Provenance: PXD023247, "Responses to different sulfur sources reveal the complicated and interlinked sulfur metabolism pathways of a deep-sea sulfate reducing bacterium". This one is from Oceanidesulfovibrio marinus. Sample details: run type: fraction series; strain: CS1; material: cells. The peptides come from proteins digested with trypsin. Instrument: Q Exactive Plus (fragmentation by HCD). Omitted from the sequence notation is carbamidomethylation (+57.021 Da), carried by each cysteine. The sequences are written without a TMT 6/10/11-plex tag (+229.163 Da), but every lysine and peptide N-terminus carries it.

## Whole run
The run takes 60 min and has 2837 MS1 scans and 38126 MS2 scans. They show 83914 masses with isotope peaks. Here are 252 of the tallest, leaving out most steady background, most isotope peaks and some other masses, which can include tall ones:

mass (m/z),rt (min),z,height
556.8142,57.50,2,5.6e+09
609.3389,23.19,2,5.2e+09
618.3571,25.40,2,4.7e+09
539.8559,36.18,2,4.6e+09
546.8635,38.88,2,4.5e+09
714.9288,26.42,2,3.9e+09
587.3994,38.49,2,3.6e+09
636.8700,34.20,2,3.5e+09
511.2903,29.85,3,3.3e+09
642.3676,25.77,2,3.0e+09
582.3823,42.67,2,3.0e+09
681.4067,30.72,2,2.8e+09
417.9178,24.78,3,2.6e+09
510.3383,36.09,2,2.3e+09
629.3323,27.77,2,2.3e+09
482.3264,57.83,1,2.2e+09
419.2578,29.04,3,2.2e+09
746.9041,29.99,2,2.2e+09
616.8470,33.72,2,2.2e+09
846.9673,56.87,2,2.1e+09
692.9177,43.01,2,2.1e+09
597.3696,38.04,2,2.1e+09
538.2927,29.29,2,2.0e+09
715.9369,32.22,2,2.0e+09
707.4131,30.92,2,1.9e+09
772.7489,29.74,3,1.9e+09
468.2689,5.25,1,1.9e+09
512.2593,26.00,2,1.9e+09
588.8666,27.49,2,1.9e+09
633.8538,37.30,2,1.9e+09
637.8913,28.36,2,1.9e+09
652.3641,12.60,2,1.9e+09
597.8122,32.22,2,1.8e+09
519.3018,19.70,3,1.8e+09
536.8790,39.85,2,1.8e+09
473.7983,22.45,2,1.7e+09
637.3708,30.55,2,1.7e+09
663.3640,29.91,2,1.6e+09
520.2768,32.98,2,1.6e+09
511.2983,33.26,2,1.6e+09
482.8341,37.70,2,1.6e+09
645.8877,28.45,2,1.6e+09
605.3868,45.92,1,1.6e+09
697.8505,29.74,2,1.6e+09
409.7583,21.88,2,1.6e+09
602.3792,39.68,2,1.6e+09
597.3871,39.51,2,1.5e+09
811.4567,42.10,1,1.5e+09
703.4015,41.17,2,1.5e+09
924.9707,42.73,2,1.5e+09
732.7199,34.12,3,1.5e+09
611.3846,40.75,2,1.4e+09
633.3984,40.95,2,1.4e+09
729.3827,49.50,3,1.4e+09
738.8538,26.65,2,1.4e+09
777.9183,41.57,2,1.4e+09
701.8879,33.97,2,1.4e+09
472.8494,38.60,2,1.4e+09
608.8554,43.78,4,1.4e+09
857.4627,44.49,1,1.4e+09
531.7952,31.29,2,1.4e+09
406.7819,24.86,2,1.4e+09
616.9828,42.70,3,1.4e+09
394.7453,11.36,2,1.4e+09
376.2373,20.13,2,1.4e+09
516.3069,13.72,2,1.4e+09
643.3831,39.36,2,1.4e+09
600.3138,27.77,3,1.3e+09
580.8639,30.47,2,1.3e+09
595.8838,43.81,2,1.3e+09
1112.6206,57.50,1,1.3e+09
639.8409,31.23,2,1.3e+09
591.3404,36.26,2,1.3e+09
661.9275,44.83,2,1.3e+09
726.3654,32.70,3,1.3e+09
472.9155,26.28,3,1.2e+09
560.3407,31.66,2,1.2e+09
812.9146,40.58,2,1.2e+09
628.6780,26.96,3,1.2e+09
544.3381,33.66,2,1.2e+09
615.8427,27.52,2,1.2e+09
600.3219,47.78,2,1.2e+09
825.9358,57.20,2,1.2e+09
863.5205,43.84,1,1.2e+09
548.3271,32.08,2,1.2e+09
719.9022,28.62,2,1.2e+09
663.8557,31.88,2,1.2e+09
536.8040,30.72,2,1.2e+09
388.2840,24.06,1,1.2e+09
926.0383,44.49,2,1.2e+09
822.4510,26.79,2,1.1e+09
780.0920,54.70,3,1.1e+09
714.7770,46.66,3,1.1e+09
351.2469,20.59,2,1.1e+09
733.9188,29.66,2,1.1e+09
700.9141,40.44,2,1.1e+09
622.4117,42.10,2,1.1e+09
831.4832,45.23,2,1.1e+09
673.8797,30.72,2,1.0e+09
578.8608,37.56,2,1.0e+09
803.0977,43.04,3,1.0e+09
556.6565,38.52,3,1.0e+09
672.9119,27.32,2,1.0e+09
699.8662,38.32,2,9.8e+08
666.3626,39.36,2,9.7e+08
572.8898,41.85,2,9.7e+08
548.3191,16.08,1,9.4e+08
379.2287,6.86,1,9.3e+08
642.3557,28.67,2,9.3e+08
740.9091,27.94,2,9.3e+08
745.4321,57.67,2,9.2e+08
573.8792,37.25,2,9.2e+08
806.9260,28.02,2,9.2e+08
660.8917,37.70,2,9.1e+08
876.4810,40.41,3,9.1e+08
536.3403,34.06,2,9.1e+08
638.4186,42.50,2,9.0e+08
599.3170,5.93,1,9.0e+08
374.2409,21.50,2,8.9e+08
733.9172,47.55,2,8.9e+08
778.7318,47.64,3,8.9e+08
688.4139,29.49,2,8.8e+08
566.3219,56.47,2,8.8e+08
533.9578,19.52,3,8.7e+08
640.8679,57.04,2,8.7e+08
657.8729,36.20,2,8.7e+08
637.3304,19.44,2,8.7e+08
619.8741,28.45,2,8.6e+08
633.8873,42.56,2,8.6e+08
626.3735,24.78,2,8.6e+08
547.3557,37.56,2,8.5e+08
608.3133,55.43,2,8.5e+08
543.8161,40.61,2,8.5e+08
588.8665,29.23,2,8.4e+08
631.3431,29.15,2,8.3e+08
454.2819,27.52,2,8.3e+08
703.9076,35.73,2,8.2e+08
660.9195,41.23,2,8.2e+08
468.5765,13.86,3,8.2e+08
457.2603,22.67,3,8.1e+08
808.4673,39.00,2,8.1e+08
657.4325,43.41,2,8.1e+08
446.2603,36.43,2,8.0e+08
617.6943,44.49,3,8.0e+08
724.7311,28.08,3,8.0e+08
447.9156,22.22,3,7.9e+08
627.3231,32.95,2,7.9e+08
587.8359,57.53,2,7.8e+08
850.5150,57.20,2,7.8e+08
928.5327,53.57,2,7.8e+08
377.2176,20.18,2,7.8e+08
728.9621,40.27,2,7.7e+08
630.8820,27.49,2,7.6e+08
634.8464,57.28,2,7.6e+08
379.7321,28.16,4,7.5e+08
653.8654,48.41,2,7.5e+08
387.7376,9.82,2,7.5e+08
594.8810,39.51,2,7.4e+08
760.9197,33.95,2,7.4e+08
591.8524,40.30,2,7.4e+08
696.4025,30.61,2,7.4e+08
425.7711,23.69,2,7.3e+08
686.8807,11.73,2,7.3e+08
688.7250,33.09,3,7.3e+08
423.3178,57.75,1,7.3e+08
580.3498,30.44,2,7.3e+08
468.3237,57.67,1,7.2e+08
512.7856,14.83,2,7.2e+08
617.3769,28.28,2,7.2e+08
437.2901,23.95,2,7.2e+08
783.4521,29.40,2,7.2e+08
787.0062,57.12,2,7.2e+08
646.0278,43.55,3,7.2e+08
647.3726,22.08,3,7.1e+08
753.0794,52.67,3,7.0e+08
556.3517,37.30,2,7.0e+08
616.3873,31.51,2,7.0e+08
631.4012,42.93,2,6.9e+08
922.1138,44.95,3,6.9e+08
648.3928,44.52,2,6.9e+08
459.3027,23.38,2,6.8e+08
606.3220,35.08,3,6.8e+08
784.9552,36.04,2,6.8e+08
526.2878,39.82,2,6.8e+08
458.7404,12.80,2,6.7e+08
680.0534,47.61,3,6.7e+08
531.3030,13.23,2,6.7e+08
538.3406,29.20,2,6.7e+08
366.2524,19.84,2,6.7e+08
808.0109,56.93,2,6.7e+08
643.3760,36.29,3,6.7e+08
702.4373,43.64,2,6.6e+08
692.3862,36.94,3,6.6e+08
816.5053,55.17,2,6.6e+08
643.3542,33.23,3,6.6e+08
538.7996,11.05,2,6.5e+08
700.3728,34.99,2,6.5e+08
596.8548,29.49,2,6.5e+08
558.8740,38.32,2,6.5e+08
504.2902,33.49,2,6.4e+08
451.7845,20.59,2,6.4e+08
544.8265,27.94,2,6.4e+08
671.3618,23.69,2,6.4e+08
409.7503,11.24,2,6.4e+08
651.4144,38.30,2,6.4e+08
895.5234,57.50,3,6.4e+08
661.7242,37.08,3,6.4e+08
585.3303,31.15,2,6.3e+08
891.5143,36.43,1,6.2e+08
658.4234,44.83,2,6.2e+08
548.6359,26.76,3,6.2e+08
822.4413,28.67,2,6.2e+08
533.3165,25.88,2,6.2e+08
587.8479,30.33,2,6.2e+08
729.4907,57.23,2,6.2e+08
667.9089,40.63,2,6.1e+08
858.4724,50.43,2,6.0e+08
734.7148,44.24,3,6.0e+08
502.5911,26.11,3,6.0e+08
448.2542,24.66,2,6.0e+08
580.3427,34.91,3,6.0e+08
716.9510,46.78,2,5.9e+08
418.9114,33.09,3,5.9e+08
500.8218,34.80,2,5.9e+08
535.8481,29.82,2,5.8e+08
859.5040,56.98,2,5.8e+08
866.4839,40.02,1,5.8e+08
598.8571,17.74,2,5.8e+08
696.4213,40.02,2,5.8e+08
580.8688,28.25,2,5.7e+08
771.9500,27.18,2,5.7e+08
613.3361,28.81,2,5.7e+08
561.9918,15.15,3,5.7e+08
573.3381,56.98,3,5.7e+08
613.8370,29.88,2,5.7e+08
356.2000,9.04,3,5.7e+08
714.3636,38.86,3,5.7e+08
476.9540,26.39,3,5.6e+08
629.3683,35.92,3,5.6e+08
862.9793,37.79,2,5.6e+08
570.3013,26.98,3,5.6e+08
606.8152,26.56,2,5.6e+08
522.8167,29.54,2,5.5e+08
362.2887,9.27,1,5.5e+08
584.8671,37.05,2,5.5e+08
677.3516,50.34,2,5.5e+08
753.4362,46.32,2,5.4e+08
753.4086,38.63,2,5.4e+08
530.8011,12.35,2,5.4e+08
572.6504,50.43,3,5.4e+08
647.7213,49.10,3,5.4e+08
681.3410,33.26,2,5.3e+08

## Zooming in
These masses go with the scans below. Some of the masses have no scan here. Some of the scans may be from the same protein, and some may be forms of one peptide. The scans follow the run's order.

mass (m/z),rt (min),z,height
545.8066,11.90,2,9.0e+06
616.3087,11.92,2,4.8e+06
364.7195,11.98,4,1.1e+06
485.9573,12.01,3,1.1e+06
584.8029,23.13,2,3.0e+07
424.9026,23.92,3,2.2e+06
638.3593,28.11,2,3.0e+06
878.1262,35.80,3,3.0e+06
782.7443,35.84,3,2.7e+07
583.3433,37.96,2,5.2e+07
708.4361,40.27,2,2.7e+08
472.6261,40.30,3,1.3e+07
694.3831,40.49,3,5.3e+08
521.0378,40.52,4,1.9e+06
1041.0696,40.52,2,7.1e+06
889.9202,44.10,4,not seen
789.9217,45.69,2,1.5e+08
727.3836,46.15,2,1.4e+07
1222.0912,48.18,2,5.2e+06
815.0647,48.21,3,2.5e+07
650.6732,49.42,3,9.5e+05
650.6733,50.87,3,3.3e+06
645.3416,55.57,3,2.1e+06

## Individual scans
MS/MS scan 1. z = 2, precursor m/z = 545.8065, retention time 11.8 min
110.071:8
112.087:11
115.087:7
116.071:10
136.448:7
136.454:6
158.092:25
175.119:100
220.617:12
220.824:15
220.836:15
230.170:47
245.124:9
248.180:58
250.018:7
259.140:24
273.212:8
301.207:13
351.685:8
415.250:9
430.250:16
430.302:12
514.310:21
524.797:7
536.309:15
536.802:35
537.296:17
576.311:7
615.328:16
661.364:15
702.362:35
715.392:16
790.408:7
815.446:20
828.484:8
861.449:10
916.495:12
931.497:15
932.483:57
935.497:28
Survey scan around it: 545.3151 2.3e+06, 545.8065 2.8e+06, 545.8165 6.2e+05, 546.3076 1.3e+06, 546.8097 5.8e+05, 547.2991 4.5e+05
Labelled peaks: {"175.12": "y1", "661.36": "y6", "790.41": "y7", "301.21": "b1", "430.25": "b2", "615.33": "b4", "702.36": "b5", "815.45": "b6", "916.50": "b7", "158.09": "y1-NH3", "259.14": "y2-NH3", "273.21": "a1", "536.80": "precursor-H2O²⁺", "537.30": "precursor-NH3²⁺", "112.09": "immonium R-NH3", "230.17": "intact tag"}
Ranking:
- AEANSLTR | 99%
Source protein: Aldo/keto reductase (E8L03_07245, A0ABX6NDQ0)

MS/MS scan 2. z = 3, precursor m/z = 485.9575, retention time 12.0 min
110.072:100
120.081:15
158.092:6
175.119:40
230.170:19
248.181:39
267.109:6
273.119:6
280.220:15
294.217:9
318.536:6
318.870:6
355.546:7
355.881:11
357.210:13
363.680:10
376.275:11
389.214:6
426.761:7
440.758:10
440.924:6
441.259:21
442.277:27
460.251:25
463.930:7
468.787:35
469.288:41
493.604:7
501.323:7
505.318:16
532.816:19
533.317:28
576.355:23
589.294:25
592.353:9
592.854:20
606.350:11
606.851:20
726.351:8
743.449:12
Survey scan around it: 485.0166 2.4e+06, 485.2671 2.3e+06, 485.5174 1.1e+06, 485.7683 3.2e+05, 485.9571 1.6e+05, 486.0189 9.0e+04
Labelled peaks: {"376.28": "y1", "505.32": "y2", "576.36": "y3", "357.21": "y4²⁺", "501.32": "b3", "743.45": "b5", "440.76": "b6²⁺", "110.07": "immonium H", "230.17": "intact tag"}
Ranking:
- ASIIEHAEK | 99%
Source protein: ATP synthase subunit b (atpF, A0A6P1ZK30)
Apparently also in the isolation window: KPHDQFHEAVDR, 4+, precursor 485.02. Ions: y1 175.12, y3 389.21, y4 460.25, y5 589.29, y6 726.35

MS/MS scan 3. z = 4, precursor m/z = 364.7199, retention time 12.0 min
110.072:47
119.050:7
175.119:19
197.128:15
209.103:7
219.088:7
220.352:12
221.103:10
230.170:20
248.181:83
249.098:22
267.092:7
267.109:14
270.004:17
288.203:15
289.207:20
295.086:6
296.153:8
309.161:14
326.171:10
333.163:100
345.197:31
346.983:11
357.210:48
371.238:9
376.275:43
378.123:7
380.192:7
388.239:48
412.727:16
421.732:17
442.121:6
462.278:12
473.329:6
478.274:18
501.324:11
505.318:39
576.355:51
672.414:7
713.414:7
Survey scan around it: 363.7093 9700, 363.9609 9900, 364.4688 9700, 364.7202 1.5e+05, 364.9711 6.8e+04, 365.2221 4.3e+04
The same neutral mass as scan 2, in a different charge state and at about the same time. Shared peaks include scan 2's b3, y1, y2, y3 and y4²⁺.
Labelled peaks: {"376.28": "y1", "505.32": "y2", "576.36": "y3", "713.41": "y4", "357.21": "y4²⁺", "421.73": "y5²⁺", "478.27": "y6²⁺", "388.24": "b2", "501.32": "b3", "412.73": "y5-H2O²⁺", "473.33": "a3", "209.10": "internal-HA", "249.10": "internal-EH-H2O", "267.11": "internal-EH", "380.19": "internal-IEH", "110.07": "immonium H", "230.17": "intact tag"}
Ranking:
- ASIIEHAEK | 99%
Source protein: ATP synthase subunit b (atpF, A0A6P1ZK30)

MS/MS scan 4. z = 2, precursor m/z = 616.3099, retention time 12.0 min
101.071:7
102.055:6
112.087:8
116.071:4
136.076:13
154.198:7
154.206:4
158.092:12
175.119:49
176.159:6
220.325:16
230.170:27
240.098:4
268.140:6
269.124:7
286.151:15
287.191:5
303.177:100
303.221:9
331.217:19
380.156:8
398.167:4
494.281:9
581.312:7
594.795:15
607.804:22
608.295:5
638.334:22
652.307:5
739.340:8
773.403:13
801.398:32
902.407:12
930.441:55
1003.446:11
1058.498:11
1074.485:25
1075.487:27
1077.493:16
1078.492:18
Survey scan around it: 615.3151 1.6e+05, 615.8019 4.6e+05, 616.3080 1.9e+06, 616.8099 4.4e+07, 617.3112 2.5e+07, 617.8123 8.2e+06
Labelled peaks: nothing assigned
Ranking: none found

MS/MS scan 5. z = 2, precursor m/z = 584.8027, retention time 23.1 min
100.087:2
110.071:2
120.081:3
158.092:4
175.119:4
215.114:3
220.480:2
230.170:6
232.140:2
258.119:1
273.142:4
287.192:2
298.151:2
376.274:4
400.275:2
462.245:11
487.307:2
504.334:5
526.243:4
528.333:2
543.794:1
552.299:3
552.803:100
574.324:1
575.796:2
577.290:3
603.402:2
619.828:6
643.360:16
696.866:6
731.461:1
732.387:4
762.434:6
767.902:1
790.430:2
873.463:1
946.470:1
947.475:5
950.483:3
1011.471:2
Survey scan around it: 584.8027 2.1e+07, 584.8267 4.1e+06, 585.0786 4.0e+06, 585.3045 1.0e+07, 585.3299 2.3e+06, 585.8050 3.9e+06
Labelled peaks: {"175.12": "y1", "232.14": "y2", "526.24": "y4", "287.19": "b1", "400.28": "b2", "528.33": "b3", "643.36": "b4", "790.43": "b5", "158.09": "y1-NH3", "215.11": "y2-NH3", "462.25": "y4-CH4SO", "873.46": "b6-CH4SO", "762.43": "a5", "552.80": "precursor-CH4SO²⁺", "575.80": "precursor-H2O²⁺", "120.08": "immonium F", "230.17": "intact tag"}
Ranking:
- GLQDFM(+15.99)GR | 99%
Source protein: Methyltransferase domain-containing protein (DQK91_18680, A0A6P1ZCB1)

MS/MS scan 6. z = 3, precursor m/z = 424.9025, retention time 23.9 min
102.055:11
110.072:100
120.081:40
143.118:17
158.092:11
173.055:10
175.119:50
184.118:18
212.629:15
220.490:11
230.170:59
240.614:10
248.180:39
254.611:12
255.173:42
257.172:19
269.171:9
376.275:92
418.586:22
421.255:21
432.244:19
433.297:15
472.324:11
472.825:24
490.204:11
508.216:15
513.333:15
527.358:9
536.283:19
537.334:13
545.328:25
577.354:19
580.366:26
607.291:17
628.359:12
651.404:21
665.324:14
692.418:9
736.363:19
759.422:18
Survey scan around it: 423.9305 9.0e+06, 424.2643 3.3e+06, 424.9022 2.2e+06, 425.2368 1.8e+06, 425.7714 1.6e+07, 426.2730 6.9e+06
Labelled peaks: {"175.12": "y1", "421.26": "y3", "536.28": "y4", "665.32": "y5", "736.36": "y6", "184.12": "b1²⁺", "212.63": "b2²⁺", "537.33": "b3", "269.17": "b3²⁺", "158.09": "y1-NH3", "102.06": "immonium E", "110.07": "immonium H", "120.08": "immonium F", "230.17": "intact tag"}
Ranking:
- HGLAEDFVR | 99%
Source protein: Aldo/keto reductase (E8L03_07245, A0ABX6NDQ0)

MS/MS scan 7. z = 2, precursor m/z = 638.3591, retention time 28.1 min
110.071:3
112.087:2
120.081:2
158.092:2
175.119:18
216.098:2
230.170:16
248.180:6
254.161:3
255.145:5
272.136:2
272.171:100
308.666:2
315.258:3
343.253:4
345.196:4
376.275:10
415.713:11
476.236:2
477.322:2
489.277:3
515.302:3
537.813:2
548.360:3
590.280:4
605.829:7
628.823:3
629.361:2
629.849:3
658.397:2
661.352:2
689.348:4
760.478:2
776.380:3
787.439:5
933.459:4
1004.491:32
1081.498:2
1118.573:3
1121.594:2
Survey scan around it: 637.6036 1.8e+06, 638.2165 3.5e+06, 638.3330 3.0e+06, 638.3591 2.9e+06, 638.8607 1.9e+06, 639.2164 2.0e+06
Labelled peaks: {"175.12": "y1", "489.28": "y4", "933.46": "y8", "343.25": "b1", "658.40": "b4", "787.44": "b5", "158.09": "y1-NH3", "272.14": "y2-NH3", "315.26": "a1", "629.85": "precursor-NH3²⁺", "112.09": "immonium R-NH3", "230.17": "intact tag"}
Ranking:
- ISVEEISNR | 98%
Source protein: ParB/Sulfiredoxin domain-containing protein (E8L03_15305, A0ABX6NI30)

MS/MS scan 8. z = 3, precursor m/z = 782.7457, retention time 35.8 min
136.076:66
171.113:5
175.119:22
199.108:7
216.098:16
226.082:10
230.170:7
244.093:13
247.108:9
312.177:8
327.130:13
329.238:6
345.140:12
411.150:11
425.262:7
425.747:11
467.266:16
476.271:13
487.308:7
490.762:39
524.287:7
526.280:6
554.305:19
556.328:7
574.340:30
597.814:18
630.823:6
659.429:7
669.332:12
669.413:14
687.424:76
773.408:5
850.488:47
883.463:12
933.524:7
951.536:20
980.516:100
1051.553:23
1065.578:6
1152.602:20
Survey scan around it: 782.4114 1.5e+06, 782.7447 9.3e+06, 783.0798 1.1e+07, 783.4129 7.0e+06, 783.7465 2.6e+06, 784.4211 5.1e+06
Labelled peaks: {"175.12": "y1", "312.18": "y2", "425.26": "y3", "554.31": "y4", "669.33": "y5", "883.46": "y7", "980.52": "y8", "490.76": "y8²⁺", "1051.55": "y9", "526.28": "y9²⁺", "1152.60": "y10", "329.24": "b1", "487.31": "b3", "574.34": "b4", "687.42": "b5", "850.49": "b6", "951.54": "b7", "1065.58": "b8", "556.33": "b4-H2O", "669.41": "b5-H2O", "933.52": "b7-H2O", "659.43": "a5", "171.11": "internal-PT-CO", "199.11": "internal-PT", "216.10": "internal-TN", "226.08": "internal-NE-H2O", "244.09": "internal-NE", "327.13": "internal-TNE-H2O", "345.14": "internal-TNE", "136.08": "immonium Y", "230.17": "intact tag"}
Ranking:
- VSASIYTNETAPTLDELHR | 99%
Source protein: Uncharacterized protein (E8L03_05105, A0ABX6NF17)

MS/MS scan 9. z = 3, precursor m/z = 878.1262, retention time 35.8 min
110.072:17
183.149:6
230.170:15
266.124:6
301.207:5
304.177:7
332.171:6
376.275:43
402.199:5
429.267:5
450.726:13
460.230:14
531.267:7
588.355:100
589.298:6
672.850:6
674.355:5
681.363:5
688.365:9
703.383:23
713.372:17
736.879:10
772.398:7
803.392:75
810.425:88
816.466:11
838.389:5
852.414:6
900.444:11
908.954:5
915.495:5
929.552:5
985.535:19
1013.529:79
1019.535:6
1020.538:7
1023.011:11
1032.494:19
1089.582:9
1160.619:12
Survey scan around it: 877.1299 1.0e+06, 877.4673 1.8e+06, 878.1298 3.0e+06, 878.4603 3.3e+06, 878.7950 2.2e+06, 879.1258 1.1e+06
Labelled peaks: {"376.28": "y1", "588.36": "y3", "703.38": "y4", "816.47": "y5", "929.55": "y6", "1089.58": "y7", "1160.62": "y8", "713.37": "y10²⁺", "810.43": "y12²⁺", "915.50": "y14²⁺", "301.21": "b1", "429.27": "b2", "589.30": "b3", "688.37": "b4", "803.39": "b5", "900.44": "b6", "1013.53": "b7", "672.85": "b10²⁺", "736.88": "b11²⁺", "772.40": "b12²⁺", "852.41": "b13²⁺", "908.95": "b14²⁺", "1023.01": "b16²⁺", "985.54": "a7", "266.12": "internal-HQ", "332.17": "internal-PPH", "460.23": "internal-PPHQ", "531.27": "internal-PPHQA", "110.07": "immonium H", "230.17": "intact tag"}
Ranking:
- AQCVDPIPPHQACLIDPDK | 99%
Source protein: ParB/Sulfiredoxin domain-containing protein (E8L03_15305, A0ABX6NI30)

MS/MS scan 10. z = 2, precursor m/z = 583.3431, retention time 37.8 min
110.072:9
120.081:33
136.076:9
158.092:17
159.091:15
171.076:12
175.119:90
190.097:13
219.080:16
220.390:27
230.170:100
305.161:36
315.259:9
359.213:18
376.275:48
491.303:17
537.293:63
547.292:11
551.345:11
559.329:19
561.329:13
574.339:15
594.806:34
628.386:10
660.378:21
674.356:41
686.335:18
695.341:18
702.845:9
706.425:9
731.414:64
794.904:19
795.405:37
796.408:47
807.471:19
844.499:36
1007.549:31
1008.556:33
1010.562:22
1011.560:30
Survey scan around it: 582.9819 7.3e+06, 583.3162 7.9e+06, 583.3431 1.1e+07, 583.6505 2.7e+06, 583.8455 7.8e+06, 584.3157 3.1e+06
Labelled peaks: {"175.12": "y1", "706.43": "y6", "807.47": "y7", "359.21": "b1", "547.29": "b3", "660.38": "b4", "731.41": "b5", "844.50": "b6", "158.09": "y1-NH3", "305.16": "y2-NH3", "574.34": "precursor-H2O²⁺", "120.08": "immonium F", "230.17": "intact tag"}
Ranking:
- ETSLAIFR | 99%
Source protein: Putative nickel insertion protein (larC, A0ABX6NDQ7)

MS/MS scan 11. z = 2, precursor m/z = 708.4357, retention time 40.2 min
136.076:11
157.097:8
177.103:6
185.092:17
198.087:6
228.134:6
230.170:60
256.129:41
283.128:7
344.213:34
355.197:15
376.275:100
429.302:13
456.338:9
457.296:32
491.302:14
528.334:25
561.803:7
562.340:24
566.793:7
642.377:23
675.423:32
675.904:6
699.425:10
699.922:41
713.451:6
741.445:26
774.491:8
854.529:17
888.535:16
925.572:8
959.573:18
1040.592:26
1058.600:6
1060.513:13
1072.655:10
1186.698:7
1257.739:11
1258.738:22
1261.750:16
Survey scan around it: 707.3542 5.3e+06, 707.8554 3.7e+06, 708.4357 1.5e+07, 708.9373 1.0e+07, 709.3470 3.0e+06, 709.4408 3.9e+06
Labelled peaks: {"376.28": "y1", "491.30": "y2", "562.34": "y3", "675.42": "y4", "774.49": "y5", "888.54": "y6", "959.57": "y7", "1072.66": "y8", "344.21": "b1", "457.30": "b2", "528.33": "b3", "642.38": "b4", "741.45": "b5", "854.53": "b6", "925.57": "b7", "1040.59": "b8", "429.30": "a2", "713.45": "a5", "699.43": "precursor-H2O²⁺", "699.92": "precursor-NH3²⁺", "230.17": "intact tag"}
Ranking:
- NLANVLADK | 99%
Source protein: ParB/Sulfiredoxin domain-containing protein (E8L03_15305, A0ABX6NI30)

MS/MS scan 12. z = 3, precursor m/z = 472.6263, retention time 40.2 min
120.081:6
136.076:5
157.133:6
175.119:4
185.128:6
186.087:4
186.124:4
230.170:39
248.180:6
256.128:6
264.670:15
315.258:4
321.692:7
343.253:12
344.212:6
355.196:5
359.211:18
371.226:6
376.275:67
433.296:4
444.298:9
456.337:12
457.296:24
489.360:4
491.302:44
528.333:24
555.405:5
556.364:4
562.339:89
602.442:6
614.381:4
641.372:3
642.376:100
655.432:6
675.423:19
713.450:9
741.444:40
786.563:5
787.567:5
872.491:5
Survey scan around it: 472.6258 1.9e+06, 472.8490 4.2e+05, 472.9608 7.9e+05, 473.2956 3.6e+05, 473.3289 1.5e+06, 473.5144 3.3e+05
The same neutral mass as scan 11, at another charge and at about the same time. The peaks in common include that scan's b2, b3, b4, b5, y1, y2, y3 and y4.
Labelled peaks: {"376.28": "y1", "491.30": "y2", "562.34": "y3", "675.42": "y4", "344.21": "b1", "457.30": "b2", "528.33": "b3", "642.38": "b4", "741.44": "b5", "614.38": "a4", "713.45": "a5", "157.13": "internal-LA-CO", "185.13": "internal-LA", "186.09": "internal-AN", "230.17": "intact tag"}
Ranking:
- NLANVLADK | 99%
Source protein: ParB/Sulfiredoxin domain-containing protein (E8L03_15305, A0ABX6NI30)

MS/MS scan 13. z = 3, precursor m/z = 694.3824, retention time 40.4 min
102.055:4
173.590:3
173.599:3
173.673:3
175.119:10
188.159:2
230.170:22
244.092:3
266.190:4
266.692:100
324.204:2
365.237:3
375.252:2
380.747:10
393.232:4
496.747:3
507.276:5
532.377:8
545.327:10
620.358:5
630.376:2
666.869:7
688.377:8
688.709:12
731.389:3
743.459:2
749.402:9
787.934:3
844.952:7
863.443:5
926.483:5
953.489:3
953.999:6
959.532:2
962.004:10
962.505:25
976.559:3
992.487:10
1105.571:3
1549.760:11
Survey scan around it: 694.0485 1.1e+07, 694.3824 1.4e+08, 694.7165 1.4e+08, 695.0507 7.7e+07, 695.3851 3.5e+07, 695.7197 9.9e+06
Labelled peaks: {"175.12": "y1", "532.38": "y2", "266.69": "y2²⁺", "324.20": "y3²⁺", "380.75": "y4²⁺", "976.56": "y6", "545.33": "y7²⁺", "666.87": "y9²⁺", "731.39": "y10²⁺", "787.93": "y11²⁺", "844.95": "y12²⁺", "393.23": "b1", "507.28": "b2", "620.36": "b3", "749.40": "b4", "863.44": "b5", "992.49": "b6", "1105.57": "b7", "1549.76": "b11", "630.38": "y3-NH3", "743.46": "y4-NH3", "959.53": "y6-NH3", "365.24": "a1", "688.38": "precursor-H2O³⁺", "688.71": "precursor-NH3³⁺", "244.09": "internal-EN", "102.06": "immonium E", "230.17": "intact tag"}
Ranking:
- YNIENELSELDKR | 99%
Source protein: ATP synthase subunit b (atpF, A0A6P1ZK30)

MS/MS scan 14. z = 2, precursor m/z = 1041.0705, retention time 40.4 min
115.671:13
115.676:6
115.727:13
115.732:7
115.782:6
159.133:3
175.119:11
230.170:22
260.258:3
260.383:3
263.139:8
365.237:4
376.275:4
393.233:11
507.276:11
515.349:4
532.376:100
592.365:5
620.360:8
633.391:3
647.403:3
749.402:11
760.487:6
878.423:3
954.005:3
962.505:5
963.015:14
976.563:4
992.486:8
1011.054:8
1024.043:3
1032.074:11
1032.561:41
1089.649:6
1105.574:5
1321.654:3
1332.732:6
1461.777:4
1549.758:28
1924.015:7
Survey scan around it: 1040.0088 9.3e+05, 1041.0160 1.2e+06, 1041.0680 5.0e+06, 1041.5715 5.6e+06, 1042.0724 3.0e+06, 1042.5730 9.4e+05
The same neutral mass as scan 13, at another charge and at about the same time. Shared peaks include scan 13's b3, b4, b6, b7, b11, y1, y2 and y6.
Labelled peaks: {"175.12": "y1", "532.38": "y2", "647.40": "y3", "760.49": "y4", "976.56": "y6", "1089.65": "y7", "1332.73": "y9", "1461.78": "y10", "393.23": "b1", "507.28": "b2", "620.36": "b3", "749.40": "b4", "992.49": "b6", "1105.57": "b7", "1321.65": "b9", "1549.76": "b11", "954.01": "b12²⁺", "515.35": "y2-NH3", "365.24": "a1", "592.37": "a3", "1032.56": "precursor-NH3²⁺", "230.17": "intact tag"}
Ranking:
- YNIENELSELDKR | 99%
Source protein: ATP synthase subunit b (atpF, A0A6P1ZK30)

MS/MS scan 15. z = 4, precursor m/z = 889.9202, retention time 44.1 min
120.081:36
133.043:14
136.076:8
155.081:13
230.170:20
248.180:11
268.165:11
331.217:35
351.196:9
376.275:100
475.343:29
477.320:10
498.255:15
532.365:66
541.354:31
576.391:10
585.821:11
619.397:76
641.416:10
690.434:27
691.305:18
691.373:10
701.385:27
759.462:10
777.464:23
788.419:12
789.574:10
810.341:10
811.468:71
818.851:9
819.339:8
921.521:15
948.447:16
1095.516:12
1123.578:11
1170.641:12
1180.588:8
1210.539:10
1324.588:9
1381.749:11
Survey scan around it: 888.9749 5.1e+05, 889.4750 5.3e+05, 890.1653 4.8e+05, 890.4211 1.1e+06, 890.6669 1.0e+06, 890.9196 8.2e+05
Labelled peaks: nothing assigned
Ranking: no confident match

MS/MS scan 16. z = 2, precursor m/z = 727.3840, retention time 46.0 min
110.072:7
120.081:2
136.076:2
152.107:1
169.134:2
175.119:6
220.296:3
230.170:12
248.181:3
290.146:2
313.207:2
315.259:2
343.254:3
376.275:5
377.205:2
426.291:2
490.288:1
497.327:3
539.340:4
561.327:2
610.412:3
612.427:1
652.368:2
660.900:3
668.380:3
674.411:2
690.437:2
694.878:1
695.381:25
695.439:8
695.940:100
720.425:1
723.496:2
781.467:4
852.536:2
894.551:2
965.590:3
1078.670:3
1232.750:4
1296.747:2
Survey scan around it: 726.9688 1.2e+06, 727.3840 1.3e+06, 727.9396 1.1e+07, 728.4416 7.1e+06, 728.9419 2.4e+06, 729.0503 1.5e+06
Labelled peaks: {"175.12": "y1", "290.15": "y2", "343.25": "b1", "612.43": "b4", "315.26": "a1", "695.38": "precursor-CH4SO²⁺", "120.08": "immonium F", "230.17": "intact tag"}
Ranking:
- ILGVFEM(+15.99)EDR | 90%
Source protein: ParB/Sulfiredoxin domain-containing protein (E8L03_15305, A0ABX6NI30)
Apparently also in the isolation window: M(+15.99)LAILEYK, 2+, precursor 727.94. Ions: y1 376.28, b2 490.29, y2 539.34, b3 561.33, y3 668.38, b4 674.41, y4 781.47, y5 894.55, y6 965.59, y7 1078.67

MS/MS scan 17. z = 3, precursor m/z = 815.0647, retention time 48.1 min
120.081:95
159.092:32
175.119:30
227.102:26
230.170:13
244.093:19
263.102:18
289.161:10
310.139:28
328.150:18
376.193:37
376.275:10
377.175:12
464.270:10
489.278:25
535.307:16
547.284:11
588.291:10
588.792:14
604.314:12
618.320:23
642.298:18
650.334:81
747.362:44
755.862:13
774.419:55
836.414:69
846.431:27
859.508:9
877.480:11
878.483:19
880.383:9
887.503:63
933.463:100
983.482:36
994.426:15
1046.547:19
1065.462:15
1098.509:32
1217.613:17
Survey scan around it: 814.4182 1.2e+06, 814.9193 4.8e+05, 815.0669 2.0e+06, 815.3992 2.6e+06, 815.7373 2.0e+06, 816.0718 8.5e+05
Against scan 7, the neutral mass is about 1167.47 Da heavier. The peaks in common include scan 7's y1, y4 and y8.
Labelled peaks: {"175.12": "y1", "289.16": "y2", "376.19": "y3", "489.28": "y4", "618.32": "y5", "747.36": "y6", "846.43": "y7", "933.46": "y8", "1046.55": "y9", "1217.61": "y11", "464.27": "b2", "535.31": "b3", "650.33": "b4", "836.41": "b5", "983.48": "b6", "1098.51": "b7", "244.09": "internal-DQ", "263.10": "internal-FD", "120.08": "immonium F", "159.09": "immonium W", "230.17": "intact tag"}
Ranking:
- YAADWFDQGNISVEEISNR | 99%
Source protein: ParB/Sulfiredoxin domain-containing protein (E8L03_15305, A0ABX6NI30)

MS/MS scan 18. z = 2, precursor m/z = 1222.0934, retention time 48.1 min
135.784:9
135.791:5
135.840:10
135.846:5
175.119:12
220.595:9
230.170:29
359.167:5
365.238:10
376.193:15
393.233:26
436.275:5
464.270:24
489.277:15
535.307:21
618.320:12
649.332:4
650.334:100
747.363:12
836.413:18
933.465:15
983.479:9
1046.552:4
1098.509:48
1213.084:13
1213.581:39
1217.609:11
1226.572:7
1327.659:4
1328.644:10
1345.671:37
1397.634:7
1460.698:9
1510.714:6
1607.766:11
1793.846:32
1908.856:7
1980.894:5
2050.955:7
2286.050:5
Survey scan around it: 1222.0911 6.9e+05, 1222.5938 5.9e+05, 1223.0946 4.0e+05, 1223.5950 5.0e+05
Same neutral mass as scan 17, at another charge and at about the same time. Shared peaks include scan 17's y1, y3, y4, y5, y6, y8, y9 and y11.
Labelled peaks: {"175.12": "y1", "376.19": "y3", "489.28": "y4", "618.32": "y5", "747.36": "y6", "933.47": "y8", "1046.55": "y9", "1217.61": "y11", "1345.67": "y12", "1460.70": "y13", "1607.77": "y14", "1793.85": "y15", "1908.86": "y16", "2050.96": "y18", "393.23": "b1", "464.27": "b2", "535.31": "b3", "650.33": "b4", "836.41": "b5", "983.48": "b6", "1098.51": "b7", "1226.57": "b8", "1397.63": "b10", "1510.71": "b11", "359.17": "y3-NH3", "1327.66": "y12-H2O", "1328.64": "y12-NH3", "365.24": "a1", "436.28": "a2", "1213.08": "precursor-H2O²⁺", "1213.58": "precursor-NH3²⁺", "230.17": "intact tag"}
Ranking:
- YAADWFDQGNISVEEISNR | 99%
Source protein: ParB/Sulfiredoxin domain-containing protein (E8L03_15305, A0ABX6NI30)

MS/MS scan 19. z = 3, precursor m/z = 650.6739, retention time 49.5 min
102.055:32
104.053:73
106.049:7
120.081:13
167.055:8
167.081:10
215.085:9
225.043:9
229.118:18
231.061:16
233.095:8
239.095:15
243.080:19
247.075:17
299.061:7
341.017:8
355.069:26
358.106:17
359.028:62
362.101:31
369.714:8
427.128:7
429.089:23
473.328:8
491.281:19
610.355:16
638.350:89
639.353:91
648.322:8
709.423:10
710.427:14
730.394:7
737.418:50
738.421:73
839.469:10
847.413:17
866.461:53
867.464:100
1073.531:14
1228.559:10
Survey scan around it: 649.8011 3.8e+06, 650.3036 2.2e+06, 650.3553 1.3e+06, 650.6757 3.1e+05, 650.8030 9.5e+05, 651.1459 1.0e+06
Labelled peaks: {"847.41": "y7", "648.32": "b4", "229.12": "y4-NH3²⁺", "491.28": "a3", "102.06": "immonium E", "104.05": "immonium M", "120.08": "immonium F"}
Ranking:
- M(+15.99)AAEIAASLPEFPAMR | 60%
- none of these | 40%
Source protein: Methyltransferase domain-containing protein (DQK91_18680, A0A6P1ZCB1), if the peptide is right

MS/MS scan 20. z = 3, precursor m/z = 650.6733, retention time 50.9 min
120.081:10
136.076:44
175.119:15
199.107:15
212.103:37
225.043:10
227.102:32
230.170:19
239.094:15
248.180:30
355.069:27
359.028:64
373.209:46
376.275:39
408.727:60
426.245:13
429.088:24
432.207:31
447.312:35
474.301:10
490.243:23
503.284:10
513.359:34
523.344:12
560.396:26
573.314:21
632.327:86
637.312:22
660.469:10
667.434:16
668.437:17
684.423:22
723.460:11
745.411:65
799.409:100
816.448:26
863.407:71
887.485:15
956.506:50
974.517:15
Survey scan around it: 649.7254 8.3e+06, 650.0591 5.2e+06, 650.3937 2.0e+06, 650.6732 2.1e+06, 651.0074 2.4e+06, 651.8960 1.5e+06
Labelled peaks: {"175.12": "y1", "490.24": "y4", "637.31": "y5", "863.41": "y7", "432.21": "y7²⁺", "503.28": "b3", "632.33": "b4", "745.41": "b5", "816.45": "b6", "887.49": "b7", "974.52": "b8", "426.25": "y4-CH4SO", "573.31": "y5-CH4SO", "799.41": "y7-CH4SO", "956.51": "b8-H2O", "120.08": "immonium F", "230.17": "intact tag"}
Ranking:
- MAAEIAASLPEFPAM(+15.99)R | 99%
Source protein: Methyltransferase domain-containing protein (DQK91_18680, A0A6P1ZCB1)

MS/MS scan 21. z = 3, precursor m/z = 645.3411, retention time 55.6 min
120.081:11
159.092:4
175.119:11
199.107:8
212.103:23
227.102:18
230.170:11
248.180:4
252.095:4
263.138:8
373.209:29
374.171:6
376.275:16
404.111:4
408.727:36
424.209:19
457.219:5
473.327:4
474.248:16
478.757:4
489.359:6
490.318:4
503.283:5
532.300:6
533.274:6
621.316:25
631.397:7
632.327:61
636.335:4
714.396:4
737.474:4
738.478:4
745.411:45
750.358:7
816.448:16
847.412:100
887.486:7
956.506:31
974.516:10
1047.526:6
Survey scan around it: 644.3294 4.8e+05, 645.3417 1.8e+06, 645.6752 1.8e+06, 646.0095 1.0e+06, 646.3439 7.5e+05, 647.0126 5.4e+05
Against scan 20, this peptide measures about 16.00 Da lighter. The peaks in common include that scan's b3, b4, b5, b6, b7, b8 and y1. Shifted by that mass, divided by the ion's charge: that scan's y4 to 474.25, y5 to 621.32, y7 to 847.41, y7²⁺ to 424.21.
Labelled peaks: {"175.12": "y1", "474.25": "y4", "621.32": "y5", "750.36": "y6", "847.41": "y7", "424.21": "y7²⁺", "1047.53": "y9", "503.28": "b3", "632.33": "b4", "745.41": "b5", "816.45": "b6", "887.49": "b7", "974.52": "b8", "457.22": "y4-NH3", "956.51": "b8-H2O", "199.11": "internal-PE-CO", "227.10": "internal-PE", "374.17": "internal-PEF", "120.08": "immonium F", "230.17": "intact tag"}
Ranking:
- MAAEIAASLPEFPAMR | 99%
Source protein: Methyltransferase domain-containing protein (DQK91_18680, A0A6P1ZCB1)

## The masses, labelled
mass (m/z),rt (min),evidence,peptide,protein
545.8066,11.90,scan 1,AEANSLTR,Aldo/keto reductase (A0ABX6NDQ0)
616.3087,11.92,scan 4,no label,-
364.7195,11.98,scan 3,ASIIEHAEK,atpF
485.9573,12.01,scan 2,ASIIEHAEK,atpF
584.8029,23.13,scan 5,GLQDFM(+15.99)GR,Methyltransferase domain-containing protein (A0A6P1ZCB1)
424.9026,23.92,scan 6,HGLAEDFVR,Aldo/keto reductase (A0ABX6NDQ0)
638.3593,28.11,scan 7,ISVEEISNR,ParB/Sulfiredoxin domain-containing protein (A0ABX6NI30)
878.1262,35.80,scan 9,AQCVDPIPPHQACLIDPDK,ParB/Sulfiredoxin domain-containing protein (A0ABX6NI30)
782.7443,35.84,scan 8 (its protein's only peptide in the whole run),VSASIYTNETAPTLDELHR,Uncharacterized protein (A0ABX6NF17) (rests on one peptide)
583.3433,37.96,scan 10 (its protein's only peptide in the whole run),ETSLAIFR,larC (rests on one peptide)
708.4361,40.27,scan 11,NLANVLADK,ParB/Sulfiredoxin domain-containing protein (A0ABX6NI30)
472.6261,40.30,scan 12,NLANVLADK,ParB/Sulfiredoxin domain-containing protein (A0ABX6NI30)
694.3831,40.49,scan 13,YNIENELSELDKR,atpF
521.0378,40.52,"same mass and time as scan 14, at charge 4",YNIENELSELDKR,atpF
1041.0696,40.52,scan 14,YNIENELSELDKR,atpF
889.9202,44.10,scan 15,no label,-
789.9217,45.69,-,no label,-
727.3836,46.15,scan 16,ILGVFEM(+15.99)EDR,ParB/Sulfiredoxin domain-containing protein (A0ABX6NI30)
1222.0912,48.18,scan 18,YAADWFDQGNISVEEISNR,ParB/Sulfiredoxin domain-containing protein (A0ABX6NI30)
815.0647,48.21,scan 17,YAADWFDQGNISVEEISNR,ParB/Sulfiredoxin domain-containing protein (A0ABX6NI30)
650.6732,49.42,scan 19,M(+15.99)AAEIAASLPEFPAMR (uncertain),"Methyltransferase domain-containing protein (A0A6P1ZCB1), if the peptide is right"
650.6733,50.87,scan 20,MAAEIAASLPEFPAM(+15.99)R,Methyltransferase domain-containing protein (A0A6P1ZCB1)
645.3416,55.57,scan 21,MAAEIAASLPEFPAMR,Methyltransferase domain-containing protein (A0A6P1ZCB1)

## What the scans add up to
- Scans 1 and 6: 2 peptides of Aldo/keto reductase (E8L03_07245, A0ABX6NDQ0). These scans cover residues 152-160 and 268-275 of its 400 residues.
- Scans 2, 3, 13 and 14: 2 peptides of ATP synthase subunit b (atpF, A0A6P1ZK30). These scans cover residues 74-86 and 124-132 of its 195 residues.
- Scans 5, 20 and 21: 2 peptides of Methyltransferase domain-containing protein (DQK91_18680, A0A6P1ZCB1). These scans cover residues 161-176 and 256-263 of its 349 residues. Scan 19 may belong here too.
- Scans 7, 9, 11, 12, 16, 17 and 18: 5 peptides of ParB/Sulfiredoxin domain-containing protein (E8L03_15305, A0ABX6NI30). These scans cover residues 3-21, 159-177, 200-209 and 285-293 of its 375 residues.